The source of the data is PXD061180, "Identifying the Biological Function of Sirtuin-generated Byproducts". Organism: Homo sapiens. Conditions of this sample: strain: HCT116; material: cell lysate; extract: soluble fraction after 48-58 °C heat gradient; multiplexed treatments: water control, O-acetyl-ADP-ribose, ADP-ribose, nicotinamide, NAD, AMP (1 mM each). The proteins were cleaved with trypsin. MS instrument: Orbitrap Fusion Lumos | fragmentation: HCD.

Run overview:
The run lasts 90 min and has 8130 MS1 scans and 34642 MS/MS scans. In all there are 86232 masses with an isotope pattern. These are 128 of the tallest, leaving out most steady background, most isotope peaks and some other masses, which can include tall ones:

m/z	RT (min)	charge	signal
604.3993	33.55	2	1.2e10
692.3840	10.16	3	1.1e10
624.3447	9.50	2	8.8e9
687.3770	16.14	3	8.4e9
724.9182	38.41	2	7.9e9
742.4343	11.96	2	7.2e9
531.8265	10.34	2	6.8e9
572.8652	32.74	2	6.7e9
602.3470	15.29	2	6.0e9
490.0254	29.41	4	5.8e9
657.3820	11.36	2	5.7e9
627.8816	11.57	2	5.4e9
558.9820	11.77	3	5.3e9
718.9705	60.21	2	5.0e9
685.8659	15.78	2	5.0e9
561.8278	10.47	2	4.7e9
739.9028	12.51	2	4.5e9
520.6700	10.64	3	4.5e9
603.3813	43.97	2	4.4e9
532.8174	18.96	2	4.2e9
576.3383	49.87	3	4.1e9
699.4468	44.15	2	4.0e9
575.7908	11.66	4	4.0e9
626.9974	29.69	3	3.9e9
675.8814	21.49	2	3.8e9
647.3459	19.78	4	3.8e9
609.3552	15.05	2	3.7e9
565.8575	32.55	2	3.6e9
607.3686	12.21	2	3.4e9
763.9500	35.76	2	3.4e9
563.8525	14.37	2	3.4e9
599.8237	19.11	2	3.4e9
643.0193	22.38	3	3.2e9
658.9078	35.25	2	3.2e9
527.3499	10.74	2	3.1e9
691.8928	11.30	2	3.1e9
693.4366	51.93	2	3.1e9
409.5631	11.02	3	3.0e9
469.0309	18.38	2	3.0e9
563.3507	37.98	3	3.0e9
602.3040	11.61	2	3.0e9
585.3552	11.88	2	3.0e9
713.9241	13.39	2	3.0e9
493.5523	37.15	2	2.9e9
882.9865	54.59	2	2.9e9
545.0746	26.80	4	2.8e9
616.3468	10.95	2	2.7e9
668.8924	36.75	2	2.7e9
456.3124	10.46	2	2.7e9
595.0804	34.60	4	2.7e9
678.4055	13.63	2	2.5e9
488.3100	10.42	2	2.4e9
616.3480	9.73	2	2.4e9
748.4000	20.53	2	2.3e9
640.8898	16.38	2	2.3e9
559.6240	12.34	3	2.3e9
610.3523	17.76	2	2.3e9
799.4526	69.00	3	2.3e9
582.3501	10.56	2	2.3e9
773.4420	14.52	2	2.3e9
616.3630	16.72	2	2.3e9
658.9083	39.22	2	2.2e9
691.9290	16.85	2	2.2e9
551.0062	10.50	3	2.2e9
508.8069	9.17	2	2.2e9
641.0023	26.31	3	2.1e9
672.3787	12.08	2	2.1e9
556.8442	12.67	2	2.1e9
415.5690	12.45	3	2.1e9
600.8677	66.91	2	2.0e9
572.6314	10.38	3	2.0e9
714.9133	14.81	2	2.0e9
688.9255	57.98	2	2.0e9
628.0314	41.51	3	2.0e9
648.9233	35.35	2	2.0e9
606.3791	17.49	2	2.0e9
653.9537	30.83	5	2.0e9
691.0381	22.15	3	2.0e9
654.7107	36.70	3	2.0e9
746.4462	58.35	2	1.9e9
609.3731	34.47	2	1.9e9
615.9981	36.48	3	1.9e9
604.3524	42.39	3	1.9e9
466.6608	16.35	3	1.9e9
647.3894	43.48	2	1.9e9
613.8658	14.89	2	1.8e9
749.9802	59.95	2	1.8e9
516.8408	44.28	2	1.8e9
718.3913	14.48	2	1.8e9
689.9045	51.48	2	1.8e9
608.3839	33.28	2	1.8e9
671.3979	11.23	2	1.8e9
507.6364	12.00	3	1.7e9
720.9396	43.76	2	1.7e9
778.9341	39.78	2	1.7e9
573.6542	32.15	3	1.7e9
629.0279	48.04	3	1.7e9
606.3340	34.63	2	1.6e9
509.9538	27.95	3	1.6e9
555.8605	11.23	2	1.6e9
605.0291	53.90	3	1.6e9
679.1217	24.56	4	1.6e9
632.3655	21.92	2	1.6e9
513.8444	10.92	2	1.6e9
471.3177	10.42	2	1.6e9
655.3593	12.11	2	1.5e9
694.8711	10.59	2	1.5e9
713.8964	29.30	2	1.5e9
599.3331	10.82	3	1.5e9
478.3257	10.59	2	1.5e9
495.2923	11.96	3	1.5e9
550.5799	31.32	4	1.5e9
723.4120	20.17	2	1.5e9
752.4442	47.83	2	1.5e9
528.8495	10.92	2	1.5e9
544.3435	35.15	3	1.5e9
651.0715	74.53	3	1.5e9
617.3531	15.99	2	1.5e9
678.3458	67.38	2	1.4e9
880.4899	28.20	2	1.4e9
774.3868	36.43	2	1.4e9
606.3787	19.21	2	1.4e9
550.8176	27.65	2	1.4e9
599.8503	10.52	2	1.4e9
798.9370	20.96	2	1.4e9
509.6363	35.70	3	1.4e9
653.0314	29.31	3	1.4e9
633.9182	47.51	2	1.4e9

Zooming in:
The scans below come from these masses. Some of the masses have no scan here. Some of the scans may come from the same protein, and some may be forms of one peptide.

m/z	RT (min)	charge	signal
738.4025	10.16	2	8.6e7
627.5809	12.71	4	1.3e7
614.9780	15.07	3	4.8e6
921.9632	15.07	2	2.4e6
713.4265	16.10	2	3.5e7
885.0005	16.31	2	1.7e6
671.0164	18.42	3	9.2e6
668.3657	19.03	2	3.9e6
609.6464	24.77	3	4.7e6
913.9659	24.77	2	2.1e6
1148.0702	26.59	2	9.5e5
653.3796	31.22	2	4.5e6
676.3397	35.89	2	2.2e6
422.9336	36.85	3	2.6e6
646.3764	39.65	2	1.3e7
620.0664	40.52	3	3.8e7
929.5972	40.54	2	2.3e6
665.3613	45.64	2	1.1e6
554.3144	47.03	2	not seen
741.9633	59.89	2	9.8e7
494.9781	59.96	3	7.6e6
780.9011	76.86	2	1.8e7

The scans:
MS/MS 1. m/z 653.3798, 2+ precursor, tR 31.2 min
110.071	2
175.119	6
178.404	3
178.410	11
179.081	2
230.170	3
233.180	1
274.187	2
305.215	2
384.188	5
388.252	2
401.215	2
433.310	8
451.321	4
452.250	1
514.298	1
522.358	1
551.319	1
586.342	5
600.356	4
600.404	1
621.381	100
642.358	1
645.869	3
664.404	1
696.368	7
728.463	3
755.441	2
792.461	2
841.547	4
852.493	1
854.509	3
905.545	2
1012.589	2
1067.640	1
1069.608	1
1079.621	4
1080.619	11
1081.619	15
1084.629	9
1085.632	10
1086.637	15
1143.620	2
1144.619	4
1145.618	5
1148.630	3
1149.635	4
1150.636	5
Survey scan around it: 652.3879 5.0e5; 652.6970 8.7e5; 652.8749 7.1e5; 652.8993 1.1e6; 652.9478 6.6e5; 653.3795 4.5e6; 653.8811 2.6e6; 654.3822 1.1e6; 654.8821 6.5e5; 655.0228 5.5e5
Interpretation: [TMTpro]-M[Oxidation]VLQLPER - fairly confident
Source protein: mRNA export factor RAE1 (RAE1, P78406)
Annotated peaks:
y1: 175.12
y3: 401.22
y4: 514.30
y5: 642.36
y6: 755.44
y7: 854.51
b1: 452.25
b2: 551.32
b3: 664.40
b4: 792.46
b5: 905.55
y3-NH3: 384.19
b3-CH4SO: 600.40
b4-CH4SO: 728.46
b5-CH4SO: 841.55
b7-CH4SO: 1067.64
parent-CH4SO++: 621.38
cleaved tag: 305.22

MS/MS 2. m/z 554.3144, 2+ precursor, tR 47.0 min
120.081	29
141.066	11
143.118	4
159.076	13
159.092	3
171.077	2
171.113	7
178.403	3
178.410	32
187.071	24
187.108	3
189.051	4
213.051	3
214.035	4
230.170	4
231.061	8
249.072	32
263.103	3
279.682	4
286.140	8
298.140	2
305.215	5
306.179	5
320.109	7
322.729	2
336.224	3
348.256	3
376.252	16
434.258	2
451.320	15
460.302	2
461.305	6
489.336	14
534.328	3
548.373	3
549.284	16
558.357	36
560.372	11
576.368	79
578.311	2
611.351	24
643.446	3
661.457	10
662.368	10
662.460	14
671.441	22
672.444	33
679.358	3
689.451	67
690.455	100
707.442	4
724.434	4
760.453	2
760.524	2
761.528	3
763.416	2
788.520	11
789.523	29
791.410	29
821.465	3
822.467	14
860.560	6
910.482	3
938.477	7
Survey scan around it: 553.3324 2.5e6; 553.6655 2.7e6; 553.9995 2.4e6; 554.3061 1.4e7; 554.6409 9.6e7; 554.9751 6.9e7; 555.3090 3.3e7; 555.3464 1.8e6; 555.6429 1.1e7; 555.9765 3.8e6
Interpretation: [TMTpro]-ALSIVADD - confident
Source protein: Bridging integrator 3 (BIN3, Q9NQY0)
Annotated peaks:
y2: 249.07
y3: 320.11
b1: 376.25
b2: 489.34
b3: 576.37
b4: 689.45
b5: 788.52
y2-H2O: 231.06
b3-H2O: 558.36
b4-H2O: 671.44
a1: 348.26
a3: 548.37
a4: 661.46
a5: 760.52
internal-VAD: 286.14
cleaved tag: 305.22

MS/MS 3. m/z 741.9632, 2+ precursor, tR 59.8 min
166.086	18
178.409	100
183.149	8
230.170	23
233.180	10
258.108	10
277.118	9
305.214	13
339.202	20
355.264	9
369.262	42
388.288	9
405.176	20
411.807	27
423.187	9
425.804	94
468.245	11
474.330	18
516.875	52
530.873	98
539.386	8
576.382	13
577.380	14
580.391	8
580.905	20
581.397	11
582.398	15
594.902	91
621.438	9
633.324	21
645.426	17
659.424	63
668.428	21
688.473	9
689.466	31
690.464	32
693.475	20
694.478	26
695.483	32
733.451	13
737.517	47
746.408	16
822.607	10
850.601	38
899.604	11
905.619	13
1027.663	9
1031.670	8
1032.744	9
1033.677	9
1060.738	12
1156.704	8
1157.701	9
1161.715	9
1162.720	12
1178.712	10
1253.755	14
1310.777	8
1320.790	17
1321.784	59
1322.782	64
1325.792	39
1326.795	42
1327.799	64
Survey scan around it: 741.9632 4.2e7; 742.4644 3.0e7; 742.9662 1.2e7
Interpretation: [TMTpro]-K[TMTpro]LPIQEF - fairly confident
Source protein: Flap endonuclease 1 (FEN1, P39748)
Annotated peaks:
y1: 166.09
y3: 423.19
y5: 633.32
y6: 746.41
b1: 737.52
b2: 850.60
b4: 1060.74
b4++: 530.87
b5++: 594.90
b6++: 659.42
y2-H2O: 277.12
y3-H2O: 405.18
a2: 822.61
a4: 1032.74
parent-NH3++: 733.45
internal-PIQ: 339.20
internal-PIQE: 468.25
cleaved tag: 305.21

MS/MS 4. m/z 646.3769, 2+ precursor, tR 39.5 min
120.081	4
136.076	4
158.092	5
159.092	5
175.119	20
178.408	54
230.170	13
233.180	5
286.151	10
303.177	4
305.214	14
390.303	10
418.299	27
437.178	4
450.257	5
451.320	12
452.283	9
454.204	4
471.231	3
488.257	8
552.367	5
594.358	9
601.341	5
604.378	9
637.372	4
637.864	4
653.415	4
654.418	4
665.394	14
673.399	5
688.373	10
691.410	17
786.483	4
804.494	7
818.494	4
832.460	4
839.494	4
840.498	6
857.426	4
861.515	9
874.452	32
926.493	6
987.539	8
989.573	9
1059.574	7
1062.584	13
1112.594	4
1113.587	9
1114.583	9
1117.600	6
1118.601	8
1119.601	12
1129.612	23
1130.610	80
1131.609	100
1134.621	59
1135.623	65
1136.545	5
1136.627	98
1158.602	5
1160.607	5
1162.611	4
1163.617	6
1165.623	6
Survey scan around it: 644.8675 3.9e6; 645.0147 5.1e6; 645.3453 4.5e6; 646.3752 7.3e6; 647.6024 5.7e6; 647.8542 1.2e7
Interpretation: [TMTpro]-LWSLGQQR - confident
Source protein: WD repeat-containing protein 48 (WDR48, Q8TAF3)
Annotated peaks:
y1: 175.12
y2: 303.18
y4: 488.26
y5: 601.34
y6: 688.37
y7: 874.45
b1: 418.30
b2: 604.38
b3: 691.41
b4: 804.49
b5: 861.52
b6: 989.57
y1-NH3: 158.09
y2-NH3: 286.15
y4-NH3: 471.23
y7-NH3: 857.43
b3-H2O: 673.40
b4-H2O: 786.48
a1: 390.30
parent-H2O++: 637.37
parent-NH3++: 637.86
immonium W: 159.09
cleaved tag: 305.21

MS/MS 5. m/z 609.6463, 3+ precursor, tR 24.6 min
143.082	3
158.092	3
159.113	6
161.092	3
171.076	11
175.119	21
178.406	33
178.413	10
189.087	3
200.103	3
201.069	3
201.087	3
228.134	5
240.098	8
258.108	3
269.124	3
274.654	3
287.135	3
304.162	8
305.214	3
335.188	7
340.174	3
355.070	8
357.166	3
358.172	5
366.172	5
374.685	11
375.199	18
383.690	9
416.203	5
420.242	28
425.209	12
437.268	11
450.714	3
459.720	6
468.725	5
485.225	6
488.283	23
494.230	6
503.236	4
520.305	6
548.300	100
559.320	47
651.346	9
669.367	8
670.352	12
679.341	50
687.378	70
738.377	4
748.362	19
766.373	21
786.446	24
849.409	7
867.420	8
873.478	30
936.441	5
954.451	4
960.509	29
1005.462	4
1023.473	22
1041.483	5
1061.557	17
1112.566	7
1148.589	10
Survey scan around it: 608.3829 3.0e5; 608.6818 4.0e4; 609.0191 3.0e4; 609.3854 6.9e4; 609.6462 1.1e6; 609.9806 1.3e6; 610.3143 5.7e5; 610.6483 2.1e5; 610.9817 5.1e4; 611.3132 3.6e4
Interpretation: [TMTpro]-DQMSTSSVQALAER - confident
Source protein: Syntaxin-6 (STX6, O43752)
Annotated peaks:
y1: 175.12
y2: 304.16
y3: 375.20
y4: 488.28
y5: 559.32
y6: 687.38
y7: 786.45
y8: 873.48
y9: 960.51
y10: 1061.56
y11: 1148.59
b1: 420.24
b2: 548.30
b3: 679.34
b4: 766.37
b5: 867.42
b6: 954.45
b7: 1041.48
y1-NH3: 158.09
y2-NH3: 287.14
y3-NH3: 358.17
y6-H2O: 669.37
y6-NH3: 670.35
y6-H2O++: 335.19
b4-H2O: 748.36
b5-H2O: 849.41
b6-H2O: 936.44
b7-H2O: 1023.47
a2: 520.31
a3: 651.35
a4: 738.38
internal-ST-CO: 161.09
internal-ST-H2O: 171.08
internal-ST: 189.09
internal-QA: 200.10
internal-AE: 201.09
internal-VQ: 228.13
cleaved tag: 305.21

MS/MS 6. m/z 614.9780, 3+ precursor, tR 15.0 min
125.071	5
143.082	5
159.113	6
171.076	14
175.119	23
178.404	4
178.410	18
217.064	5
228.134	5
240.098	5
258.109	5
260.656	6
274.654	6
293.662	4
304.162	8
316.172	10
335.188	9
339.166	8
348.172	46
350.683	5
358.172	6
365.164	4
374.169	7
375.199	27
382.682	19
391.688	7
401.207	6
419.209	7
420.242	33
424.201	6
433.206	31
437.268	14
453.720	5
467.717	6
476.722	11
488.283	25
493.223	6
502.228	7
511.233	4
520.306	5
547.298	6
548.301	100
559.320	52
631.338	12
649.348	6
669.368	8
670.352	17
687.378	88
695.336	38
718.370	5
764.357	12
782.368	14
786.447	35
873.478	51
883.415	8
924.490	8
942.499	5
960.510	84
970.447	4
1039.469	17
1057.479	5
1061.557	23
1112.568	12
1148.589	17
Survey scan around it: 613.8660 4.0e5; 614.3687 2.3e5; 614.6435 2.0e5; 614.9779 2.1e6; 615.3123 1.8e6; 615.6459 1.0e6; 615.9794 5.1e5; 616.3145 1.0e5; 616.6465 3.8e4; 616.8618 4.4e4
Compared with scan 5, the neutral mass is about 16.00 Da heavier. The peaks in common include that scan's y4, y5, y6, y7, y8, y9, y10 and y11. Moved by the same mass: scan 5's b3 to 695.34, b4 to 782.37, b5 to 883.42, b6 to 970.45, b7 to 1057.48.
Interpretation: [TMTpro]-DQM[Oxidation]STSSVQALAER - confident
Source protein: Syntaxin-6 (STX6, O43752)
Annotated peaks:
y1: 175.12
y2: 304.16
y3: 375.20
y4: 488.28
y5: 559.32
y6: 687.38
y7: 786.45
y8: 873.48
y9: 960.51
y10: 1061.56
y11: 1148.59
b1: 420.24
b2: 548.30
b3: 695.34
b4: 782.37
b5: 883.42
b6: 970.45
b7: 1057.48
y3-NH3: 358.17
y6-H2O: 669.37
y6-NH3: 670.35
y6-H2O++: 335.19
y9-H2O: 942.50
b3-CH4SO: 631.34
b4-CH4SO: 718.37
b4-H2O: 764.36
b7-H2O: 1039.47
a2: 520.31
internal-VQ: 228.13

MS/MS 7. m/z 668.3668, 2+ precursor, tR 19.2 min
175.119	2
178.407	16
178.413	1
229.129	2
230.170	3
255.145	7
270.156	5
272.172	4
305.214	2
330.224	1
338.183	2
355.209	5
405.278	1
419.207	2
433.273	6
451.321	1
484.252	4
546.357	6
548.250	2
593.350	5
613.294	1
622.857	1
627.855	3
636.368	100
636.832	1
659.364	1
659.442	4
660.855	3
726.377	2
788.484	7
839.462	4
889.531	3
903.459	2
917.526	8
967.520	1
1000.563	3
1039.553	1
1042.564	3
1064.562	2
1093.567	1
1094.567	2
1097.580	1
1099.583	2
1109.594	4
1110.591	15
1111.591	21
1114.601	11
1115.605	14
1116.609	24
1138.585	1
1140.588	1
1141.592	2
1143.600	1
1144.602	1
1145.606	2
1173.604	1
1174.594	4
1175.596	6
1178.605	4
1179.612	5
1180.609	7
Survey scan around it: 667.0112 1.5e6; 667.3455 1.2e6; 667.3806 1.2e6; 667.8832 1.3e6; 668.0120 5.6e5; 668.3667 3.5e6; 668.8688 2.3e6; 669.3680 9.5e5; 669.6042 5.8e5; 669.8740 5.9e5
Interpretation: [TMTpro]-QLLEEM[Oxidation]PR - confident
Source protein: Bridging integrator 3 (BIN3, Q9NQY0)
Annotated peaks:
y1: 175.12
y2: 272.17
y3: 419.21
y4: 548.25
y7: 903.46
b1: 433.27
b2: 546.36
b3: 659.44
b4: 788.48
b5: 917.53
b6: 1064.56
y2-NH3: 255.15
y3-CH4SO: 355.21
y4-CH4SO: 484.25
y5-CH4SO: 613.29
y6-CH4SO: 726.38
y7-CH4SO: 839.46
b6-CH4SO: 1000.56
b7-H2O: 1143.60
a1: 405.28
a5: 889.53
parent-CH4SO++: 636.37
parent-H2O++: 659.36
cleaved tag: 305.21
b7-H2O M+1: 1144.60
b7-H2O M+2: 1145.61

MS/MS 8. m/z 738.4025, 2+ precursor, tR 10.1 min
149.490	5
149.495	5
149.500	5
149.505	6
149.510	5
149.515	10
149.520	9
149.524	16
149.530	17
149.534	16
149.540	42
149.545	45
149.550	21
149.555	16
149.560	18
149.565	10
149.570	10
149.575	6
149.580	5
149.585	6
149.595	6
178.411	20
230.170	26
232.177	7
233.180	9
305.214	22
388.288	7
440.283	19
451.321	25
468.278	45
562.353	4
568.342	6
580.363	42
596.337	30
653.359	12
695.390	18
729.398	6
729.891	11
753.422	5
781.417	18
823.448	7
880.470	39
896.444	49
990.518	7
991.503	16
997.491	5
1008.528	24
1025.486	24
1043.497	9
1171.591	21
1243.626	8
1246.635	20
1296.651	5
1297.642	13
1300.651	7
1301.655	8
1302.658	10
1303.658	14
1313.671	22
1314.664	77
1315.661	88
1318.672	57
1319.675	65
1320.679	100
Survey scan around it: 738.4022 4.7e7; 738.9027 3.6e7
Interpretation: [TMTpro]-YQGQDEK[TMTpro] - confident
Source protein: Torsin-1A-interacting protein 1 (TOR1AIP1, Q5JTV8)
Annotated peaks:
y1: 451.32
y2: 580.36
y3: 695.39
y4: 823.45
y5: 880.47
y6: 1008.53
b1: 468.28
b2: 596.34
b3: 653.36
b4: 781.42
b5: 896.44
b6: 1025.49
y2-H2O: 562.35
y6-H2O: 990.52
y6-NH3: 991.50
a1: 440.28
a2: 568.34
a4: 753.42
a6: 997.49
parent-H2O++: 729.40
parent-NH3++: 729.89
cleaved tag: 305.21

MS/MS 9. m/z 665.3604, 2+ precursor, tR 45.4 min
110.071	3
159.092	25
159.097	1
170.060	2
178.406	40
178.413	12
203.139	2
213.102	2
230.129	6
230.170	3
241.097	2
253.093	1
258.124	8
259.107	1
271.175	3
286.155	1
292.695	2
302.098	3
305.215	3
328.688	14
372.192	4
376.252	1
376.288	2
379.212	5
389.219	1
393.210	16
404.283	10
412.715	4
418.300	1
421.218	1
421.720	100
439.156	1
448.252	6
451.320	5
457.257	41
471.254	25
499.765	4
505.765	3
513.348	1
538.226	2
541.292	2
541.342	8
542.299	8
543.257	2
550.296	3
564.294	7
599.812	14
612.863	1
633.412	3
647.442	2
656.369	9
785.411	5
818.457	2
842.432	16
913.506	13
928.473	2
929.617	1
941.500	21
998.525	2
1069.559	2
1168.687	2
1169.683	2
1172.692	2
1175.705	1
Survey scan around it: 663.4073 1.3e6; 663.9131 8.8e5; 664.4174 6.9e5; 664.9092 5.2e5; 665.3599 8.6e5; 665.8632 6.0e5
Interpretation: [TMTpro]-VHDEGVWAL - confident
Source protein: WD repeat-containing protein 48 (WDR48, Q8TAF3)
Annotated peaks:
y2: 203.14
y3: 389.22
b1: 404.28
b2: 541.34
b3: 656.37
b4: 785.41
b4++: 393.21
b5: 842.43
b5++: 421.72
b6: 941.50
b6++: 471.25
b7++: 564.29
b8++: 599.81
b5-H2O++: 412.72
a1: 376.29
a2: 513.35
a6: 913.51
internal-WA-CO: 230.13
internal-HD: 253.09
internal-WA: 258.12
internal-VW: 286.16
internal-DEG: 302.10
internal-HDEG: 439.16
immonium H: 110.07
immonium W: 159.09
cleaved tag: 305.22

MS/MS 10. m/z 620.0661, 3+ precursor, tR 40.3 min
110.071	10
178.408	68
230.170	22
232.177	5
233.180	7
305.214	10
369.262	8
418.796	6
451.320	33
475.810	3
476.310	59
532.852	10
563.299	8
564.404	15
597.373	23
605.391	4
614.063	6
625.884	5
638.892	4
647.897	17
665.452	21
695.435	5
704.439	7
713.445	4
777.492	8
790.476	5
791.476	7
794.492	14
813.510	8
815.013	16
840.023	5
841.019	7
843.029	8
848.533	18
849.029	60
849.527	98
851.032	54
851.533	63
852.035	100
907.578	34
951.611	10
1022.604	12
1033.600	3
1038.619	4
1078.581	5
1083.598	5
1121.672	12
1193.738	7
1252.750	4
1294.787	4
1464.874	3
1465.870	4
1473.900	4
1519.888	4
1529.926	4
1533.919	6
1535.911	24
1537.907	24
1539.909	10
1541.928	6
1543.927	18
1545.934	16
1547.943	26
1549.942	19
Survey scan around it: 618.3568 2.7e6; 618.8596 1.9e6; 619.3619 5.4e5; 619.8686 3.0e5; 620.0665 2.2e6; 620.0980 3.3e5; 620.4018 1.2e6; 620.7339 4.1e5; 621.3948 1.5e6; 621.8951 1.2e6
Interpretation: [TMTpro]-K[TMTpro]VDLETLK[TMTpro] - confident
Source protein: Remodeling and spacing factor 1 (RSF1, Q96T23)
Annotated peaks:
y1: 451.32
y2: 564.40
y3: 665.45
y4: 794.49
y5: 907.58
y6: 1022.60
y7: 1121.67
b1++: 369.26
b2++: 418.80
b3: 951.61
b3++: 476.31
b4++: 532.85
b5: 1193.74
b5++: 597.37
b6: 1294.79
b6++: 647.90
b7++: 704.44
b6-H2O++: 638.89
b7-H2O++: 695.44
parent-H2O+++: 614.06
cleaved tag: 305.21

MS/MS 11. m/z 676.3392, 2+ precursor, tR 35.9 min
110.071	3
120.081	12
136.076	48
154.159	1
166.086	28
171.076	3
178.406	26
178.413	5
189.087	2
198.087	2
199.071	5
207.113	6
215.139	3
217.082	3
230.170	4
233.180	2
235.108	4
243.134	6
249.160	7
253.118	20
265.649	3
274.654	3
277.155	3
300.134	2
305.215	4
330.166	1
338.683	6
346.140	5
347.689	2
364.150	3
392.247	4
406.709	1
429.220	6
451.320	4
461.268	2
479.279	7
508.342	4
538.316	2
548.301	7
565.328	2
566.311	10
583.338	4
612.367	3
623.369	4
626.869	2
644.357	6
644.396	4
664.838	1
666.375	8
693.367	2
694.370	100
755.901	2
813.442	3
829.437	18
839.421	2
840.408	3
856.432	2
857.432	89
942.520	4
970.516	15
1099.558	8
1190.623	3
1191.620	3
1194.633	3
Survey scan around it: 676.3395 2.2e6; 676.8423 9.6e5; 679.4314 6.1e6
Interpretation: [TMTpro]-SSSQYIESF - confident
Source protein: Torsin-1A-interacting protein 1 (TOR1AIP1, Q5JTV8)
Annotated peaks:
y1: 166.09
y2: 253.12
b1: 392.25
b2: 479.28
b3: 566.31
b4: 694.37
b5: 857.43
b6: 970.52
b7: 1099.56
y2-H2O: 235.11
y3-H2O: 364.15
b2-H2O: 461.27
b3-H2O: 548.30
b5-H2O: 839.42
b5-NH3: 840.41
a3: 538.32
a4: 666.38
a5: 829.44
a6: 942.52
internal-ES-CO: 189.09
internal-ES-H2O: 199.07
internal-IE-CO: 215.14
internal-ES: 217.08
internal-IE: 243.13
internal-YI-CO: 249.16
internal-YI: 277.16
internal-IES: 330.17
immonium F: 120.08
immonium Y: 136.08
cleaved tag: 305.22

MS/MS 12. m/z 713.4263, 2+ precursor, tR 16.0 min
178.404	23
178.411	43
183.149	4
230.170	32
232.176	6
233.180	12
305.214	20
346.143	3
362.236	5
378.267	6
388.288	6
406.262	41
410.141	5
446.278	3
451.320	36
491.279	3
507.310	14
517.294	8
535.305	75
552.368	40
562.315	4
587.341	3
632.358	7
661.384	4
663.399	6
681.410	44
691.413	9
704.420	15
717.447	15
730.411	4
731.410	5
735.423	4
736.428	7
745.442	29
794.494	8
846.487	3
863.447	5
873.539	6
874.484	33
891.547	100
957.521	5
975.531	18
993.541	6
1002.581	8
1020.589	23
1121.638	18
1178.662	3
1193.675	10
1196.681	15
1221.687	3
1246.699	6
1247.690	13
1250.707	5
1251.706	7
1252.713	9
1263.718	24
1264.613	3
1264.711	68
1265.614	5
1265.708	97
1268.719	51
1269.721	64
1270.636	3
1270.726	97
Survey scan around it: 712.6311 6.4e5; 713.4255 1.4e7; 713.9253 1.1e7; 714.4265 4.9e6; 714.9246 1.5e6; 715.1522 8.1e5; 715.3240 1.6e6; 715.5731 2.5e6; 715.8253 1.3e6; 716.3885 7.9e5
Interpretation: [TMTpro]-TEPIETK[TMTpro] - confident
Source protein: Remodeling and spacing factor 1 (RSF1, Q96T23)
Annotated peaks:
y1: 451.32
y2: 552.37
y3: 681.41
y4: 794.49
y5: 891.55
y5++: 446.28
y6: 1020.59
b1: 406.26
b2: 535.31
b3: 632.36
b4: 745.44
b5: 874.48
b6: 975.53
y3-H2O: 663.40
y5-H2O: 873.54
y6-H2O: 1002.58
b2-H2O: 517.29
b6-H2O: 957.52
a1: 378.27
a2: 507.31
a4: 717.45
a5: 846.49
parent-H2O++: 704.42
cleaved tag: 305.21

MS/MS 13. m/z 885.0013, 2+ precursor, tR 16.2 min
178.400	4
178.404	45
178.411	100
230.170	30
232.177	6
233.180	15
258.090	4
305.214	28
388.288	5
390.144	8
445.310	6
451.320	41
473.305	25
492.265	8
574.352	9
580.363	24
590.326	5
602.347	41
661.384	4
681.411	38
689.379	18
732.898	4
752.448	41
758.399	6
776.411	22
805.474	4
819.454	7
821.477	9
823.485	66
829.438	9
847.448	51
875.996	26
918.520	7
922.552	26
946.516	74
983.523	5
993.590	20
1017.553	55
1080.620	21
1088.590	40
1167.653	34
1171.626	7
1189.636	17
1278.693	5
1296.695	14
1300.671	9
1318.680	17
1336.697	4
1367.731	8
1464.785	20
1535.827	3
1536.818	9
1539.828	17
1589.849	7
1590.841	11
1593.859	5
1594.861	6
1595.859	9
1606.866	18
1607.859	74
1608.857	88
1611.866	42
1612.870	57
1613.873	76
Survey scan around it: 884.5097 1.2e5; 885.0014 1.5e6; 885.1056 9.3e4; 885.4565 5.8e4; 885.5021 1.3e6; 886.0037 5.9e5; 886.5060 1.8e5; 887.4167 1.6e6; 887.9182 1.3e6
Interpretation: [TMTpro]-PAESSAVAATEK[TMTpro] - confident
Source protein: NADH dehydrogenase [ubiquinone] 1 alpha subcomplex subunit 7 (NDUFA7, O95182)
Annotated peaks:
y1: 451.32
y2: 580.36
y3: 681.41
y4: 752.45
y5: 823.49
y6: 922.55
y7: 993.59
y8: 1080.62
y9: 1167.65
y10: 1296.70
y11: 1367.73
b2: 473.31
b3: 602.35
b4: 689.38
b5: 776.41
b6: 847.45
b7: 946.52
b8: 1017.55
b9: 1088.59
b10: 1189.64
b11: 1318.68
y5-H2O: 805.47
y10-H2O: 1278.69
b5-H2O: 758.40
b6-H2O: 829.44
b10-H2O: 1171.63
b11-H2O: 1300.67
a2: 445.31
a3: 574.35
a4: 661.38
a6: 819.45
a7: 918.52
parent-H2O++: 876.00
cleaved tag: 305.21

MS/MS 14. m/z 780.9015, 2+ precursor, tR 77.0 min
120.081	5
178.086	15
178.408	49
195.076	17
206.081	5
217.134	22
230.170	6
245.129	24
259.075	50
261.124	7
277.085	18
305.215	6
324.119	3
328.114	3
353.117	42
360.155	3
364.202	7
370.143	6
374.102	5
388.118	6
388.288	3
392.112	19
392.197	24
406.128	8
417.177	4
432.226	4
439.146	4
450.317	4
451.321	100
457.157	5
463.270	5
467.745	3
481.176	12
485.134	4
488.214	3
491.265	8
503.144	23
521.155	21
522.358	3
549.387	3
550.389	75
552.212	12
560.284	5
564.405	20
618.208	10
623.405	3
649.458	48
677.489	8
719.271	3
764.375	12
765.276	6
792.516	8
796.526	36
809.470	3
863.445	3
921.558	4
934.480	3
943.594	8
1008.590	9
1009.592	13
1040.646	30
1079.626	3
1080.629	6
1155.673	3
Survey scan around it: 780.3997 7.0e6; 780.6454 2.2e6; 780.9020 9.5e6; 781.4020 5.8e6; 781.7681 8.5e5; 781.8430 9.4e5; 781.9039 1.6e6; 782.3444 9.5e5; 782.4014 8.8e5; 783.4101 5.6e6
Interpretation: [Acetyl]-SM[Oxidation]EDPFFVVK[TMTpro] - confident
Source protein: Syntaxin-6 (STX6, O43752)
Annotated peaks:
y1: 451.32
y2: 550.39
y3: 649.46
y4: 796.53
y5: 943.59
y6: 1040.65
y7: 1155.67
b2: 277.09
b3: 406.13
b4: 521.16
b5: 618.21
b6: 765.28
b2-H2O: 259.08
b3-H2O: 388.12
b4-CH4SO: 457.16
b4-H2O: 503.14
internal-PF-CO: 217.13
internal-PF: 245.13
internal-DPF: 360.16
internal-M[Oxidation]ED-H2O: 374.10
internal-M[Oxidation]ED: 392.11
internal-PFF: 392.20
internal-PFFV: 491.27
immonium F: 120.08
cleaved tag: 305.22
Apparently also in the isolation window: [TMTpro]-AEGSDVANAVLDGADC[Carbamidomethyl]IM[Oxidation]LSGETAK[TMTpro], charge 4, m/z 780.39; its peaks: y2 522.36, y3 623.41, b5 764.38, y5 809.47, b6 863.45, b7 934.48, y7 1009.59

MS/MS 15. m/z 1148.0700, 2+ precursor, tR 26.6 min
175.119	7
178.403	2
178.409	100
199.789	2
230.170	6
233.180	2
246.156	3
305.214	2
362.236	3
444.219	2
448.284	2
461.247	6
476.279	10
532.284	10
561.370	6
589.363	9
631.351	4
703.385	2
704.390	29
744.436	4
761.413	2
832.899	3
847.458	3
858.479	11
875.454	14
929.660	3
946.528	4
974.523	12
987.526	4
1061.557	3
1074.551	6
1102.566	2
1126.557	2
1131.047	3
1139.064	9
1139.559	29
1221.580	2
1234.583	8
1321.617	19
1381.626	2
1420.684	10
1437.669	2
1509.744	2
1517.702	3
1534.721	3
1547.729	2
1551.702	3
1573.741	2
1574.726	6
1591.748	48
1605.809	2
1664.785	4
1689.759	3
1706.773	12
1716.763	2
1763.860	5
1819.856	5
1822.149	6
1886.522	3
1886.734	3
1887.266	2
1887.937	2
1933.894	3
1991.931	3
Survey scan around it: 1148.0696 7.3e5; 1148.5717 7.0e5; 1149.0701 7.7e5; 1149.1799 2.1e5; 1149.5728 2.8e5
Interpretation: [TMTpro]-GNIDGNVSC[Carbamidomethyl]SENLVANTAR - confident
Source protein: PHD finger protein 3 (PHF3, Q92576)
Annotated peaks:
y1: 175.12
y2: 246.16
y4: 461.25
y5: 532.28
y6: 631.35
y7: 744.44
y8: 858.48
y9: 987.53
y10: 1074.55
y11: 1234.58
y12: 1321.62
y13: 1420.68
y14: 1534.72
y15: 1591.75
y16: 1706.77
y17: 1819.86
y18: 1933.89
b1: 362.24
b2: 476.28
b3: 589.36
b4: 704.39
b5: 761.41
b6: 875.45
b7: 974.52
b8: 1061.56
b9: 1221.58
b11: 1437.67
b12: 1551.70
b13: 1664.79
b14: 1763.86
y4-NH3: 444.22
y14-NH3: 1517.70
y15-H2O: 1573.74
y15-NH3: 1574.73
y16-NH3: 1689.76
a2: 448.28
a3: 561.37
a6: 847.46
a7: 946.53
parent-H2O++: 1139.06
parent-NH3++: 1139.56
cleaved tag: 305.21

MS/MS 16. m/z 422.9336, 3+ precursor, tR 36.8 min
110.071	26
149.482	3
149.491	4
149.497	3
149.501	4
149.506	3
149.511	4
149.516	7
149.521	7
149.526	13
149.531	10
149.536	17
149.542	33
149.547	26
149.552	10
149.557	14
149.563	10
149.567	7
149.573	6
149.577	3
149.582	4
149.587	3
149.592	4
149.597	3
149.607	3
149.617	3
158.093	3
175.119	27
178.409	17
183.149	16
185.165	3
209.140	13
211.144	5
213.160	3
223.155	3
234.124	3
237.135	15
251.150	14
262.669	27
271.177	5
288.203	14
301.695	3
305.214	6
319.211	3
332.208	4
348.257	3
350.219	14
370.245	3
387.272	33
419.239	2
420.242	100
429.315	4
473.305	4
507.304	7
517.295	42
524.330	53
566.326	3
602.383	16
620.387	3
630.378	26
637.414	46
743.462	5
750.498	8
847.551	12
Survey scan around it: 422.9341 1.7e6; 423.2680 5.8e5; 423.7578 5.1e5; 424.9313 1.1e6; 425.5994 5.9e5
Interpretation: [TMTpro]-DPILHVLR - confident
Source protein: Methyltransferase-like 26 (METTL26, Q96S19)
Annotated peaks:
y1: 175.12
y2: 288.20
y3: 387.27
y4: 524.33
y4++: 262.67
y5: 637.41
y5++: 319.21
y6: 750.50
y7: 847.55
b1: 420.24
b2: 517.30
b3: 630.38
b4: 743.46
y1-NH3: 158.09
y2-NH3: 271.18
y3-NH3: 370.25
y4-NH3: 507.30
y5-NH3: 620.39
a3: 602.38
internal-PI-CO: 183.15
internal-VL-CO: 185.17
internal-HV-CO: 209.14
internal-PI: 211.14
internal-VL: 213.16
internal-LH-CO: 223.16
internal-HV: 237.14
internal-LH: 251.15
internal-LHV: 350.22
immonium H: 110.07
cleaved tag: 305.21

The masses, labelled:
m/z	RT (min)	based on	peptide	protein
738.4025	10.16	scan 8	[TMTpro]-YQGQDEK[TMTpro]	TOR1AIP1
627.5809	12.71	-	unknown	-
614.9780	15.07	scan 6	[TMTpro]-DQM[Oxidation]STSSVQALAER	STX6
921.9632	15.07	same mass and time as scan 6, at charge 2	[TMTpro]-DQM[Oxidation]STSSVQALAER	STX6
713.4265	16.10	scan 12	[TMTpro]-TEPIETK[TMTpro]	RSF1
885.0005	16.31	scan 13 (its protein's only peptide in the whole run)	[TMTpro]-PAESSAVAATEK[TMTpro]	NDUFA7 (rests on one peptide)
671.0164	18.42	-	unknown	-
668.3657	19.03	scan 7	[TMTpro]-QLLEEM[Oxidation]PR	BIN3
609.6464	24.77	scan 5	[TMTpro]-DQMSTSSVQALAER	STX6
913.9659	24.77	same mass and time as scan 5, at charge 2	[TMTpro]-DQMSTSSVQALAER	STX6
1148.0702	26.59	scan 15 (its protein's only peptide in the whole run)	[TMTpro]-GNIDGNVSC[Carbamidomethyl]SENLVANTAR	PHF3 (rests on one peptide)
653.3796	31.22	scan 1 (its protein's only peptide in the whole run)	[TMTpro]-M[Oxidation]VLQLPER	RAE1 (rests on one peptide)
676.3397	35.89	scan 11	[TMTpro]-SSSQYIESF	TOR1AIP1
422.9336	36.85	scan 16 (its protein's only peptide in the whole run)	[TMTpro]-DPILHVLR	METTL26 (rests on one peptide)
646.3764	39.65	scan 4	[TMTpro]-LWSLGQQR	WDR48
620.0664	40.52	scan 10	[TMTpro]-K[TMTpro]VDLETLK[TMTpro]	RSF1
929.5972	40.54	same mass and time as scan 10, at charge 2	[TMTpro]-K[TMTpro]VDLETLK[TMTpro]	RSF1
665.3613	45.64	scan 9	[TMTpro]-VHDEGVWAL	WDR48
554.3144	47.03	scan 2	[TMTpro]-ALSIVADD	BIN3
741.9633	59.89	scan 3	[TMTpro]-K[TMTpro]LPIQEF	FEN1
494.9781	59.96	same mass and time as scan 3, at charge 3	[TMTpro]-K[TMTpro]LPIQEF	FEN1
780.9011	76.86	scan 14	[Acetyl]-SM[Oxidation]EDPFFVVK[TMTpro]	STX6

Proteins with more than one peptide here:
- Scans 2 and 7: 2 peptides of Bridging integrator 3 (BIN3, Q9NQY0). These scans cover residues 178-185 and 246-253 of its 253 residues.
- Scans 4 and 9: 2 peptides of WD repeat-containing protein 48 (WDR48, Q8TAF3). These scans cover residues 236-243 and 250-258 of its 677 residues.
- Scans 5, 6 and 14: 2 peptides of Syntaxin-6 (STX6, O43752). These scans cover residues 2-11 and 104-117 of its 255 residues.
- Scans 8 and 11: 2 peptides of Torsin-1A-interacting protein 1 (TOR1AIP1, Q5JTV8). These scans cover residues 252-260 and 379-385 of its 583 residues.
- Scans 10 and 12: 2 peptides of Remodeling and spacing factor 1 (RSF1, Q96T23). These scans cover residues 457-463 and 663-670 of its 1441 residues.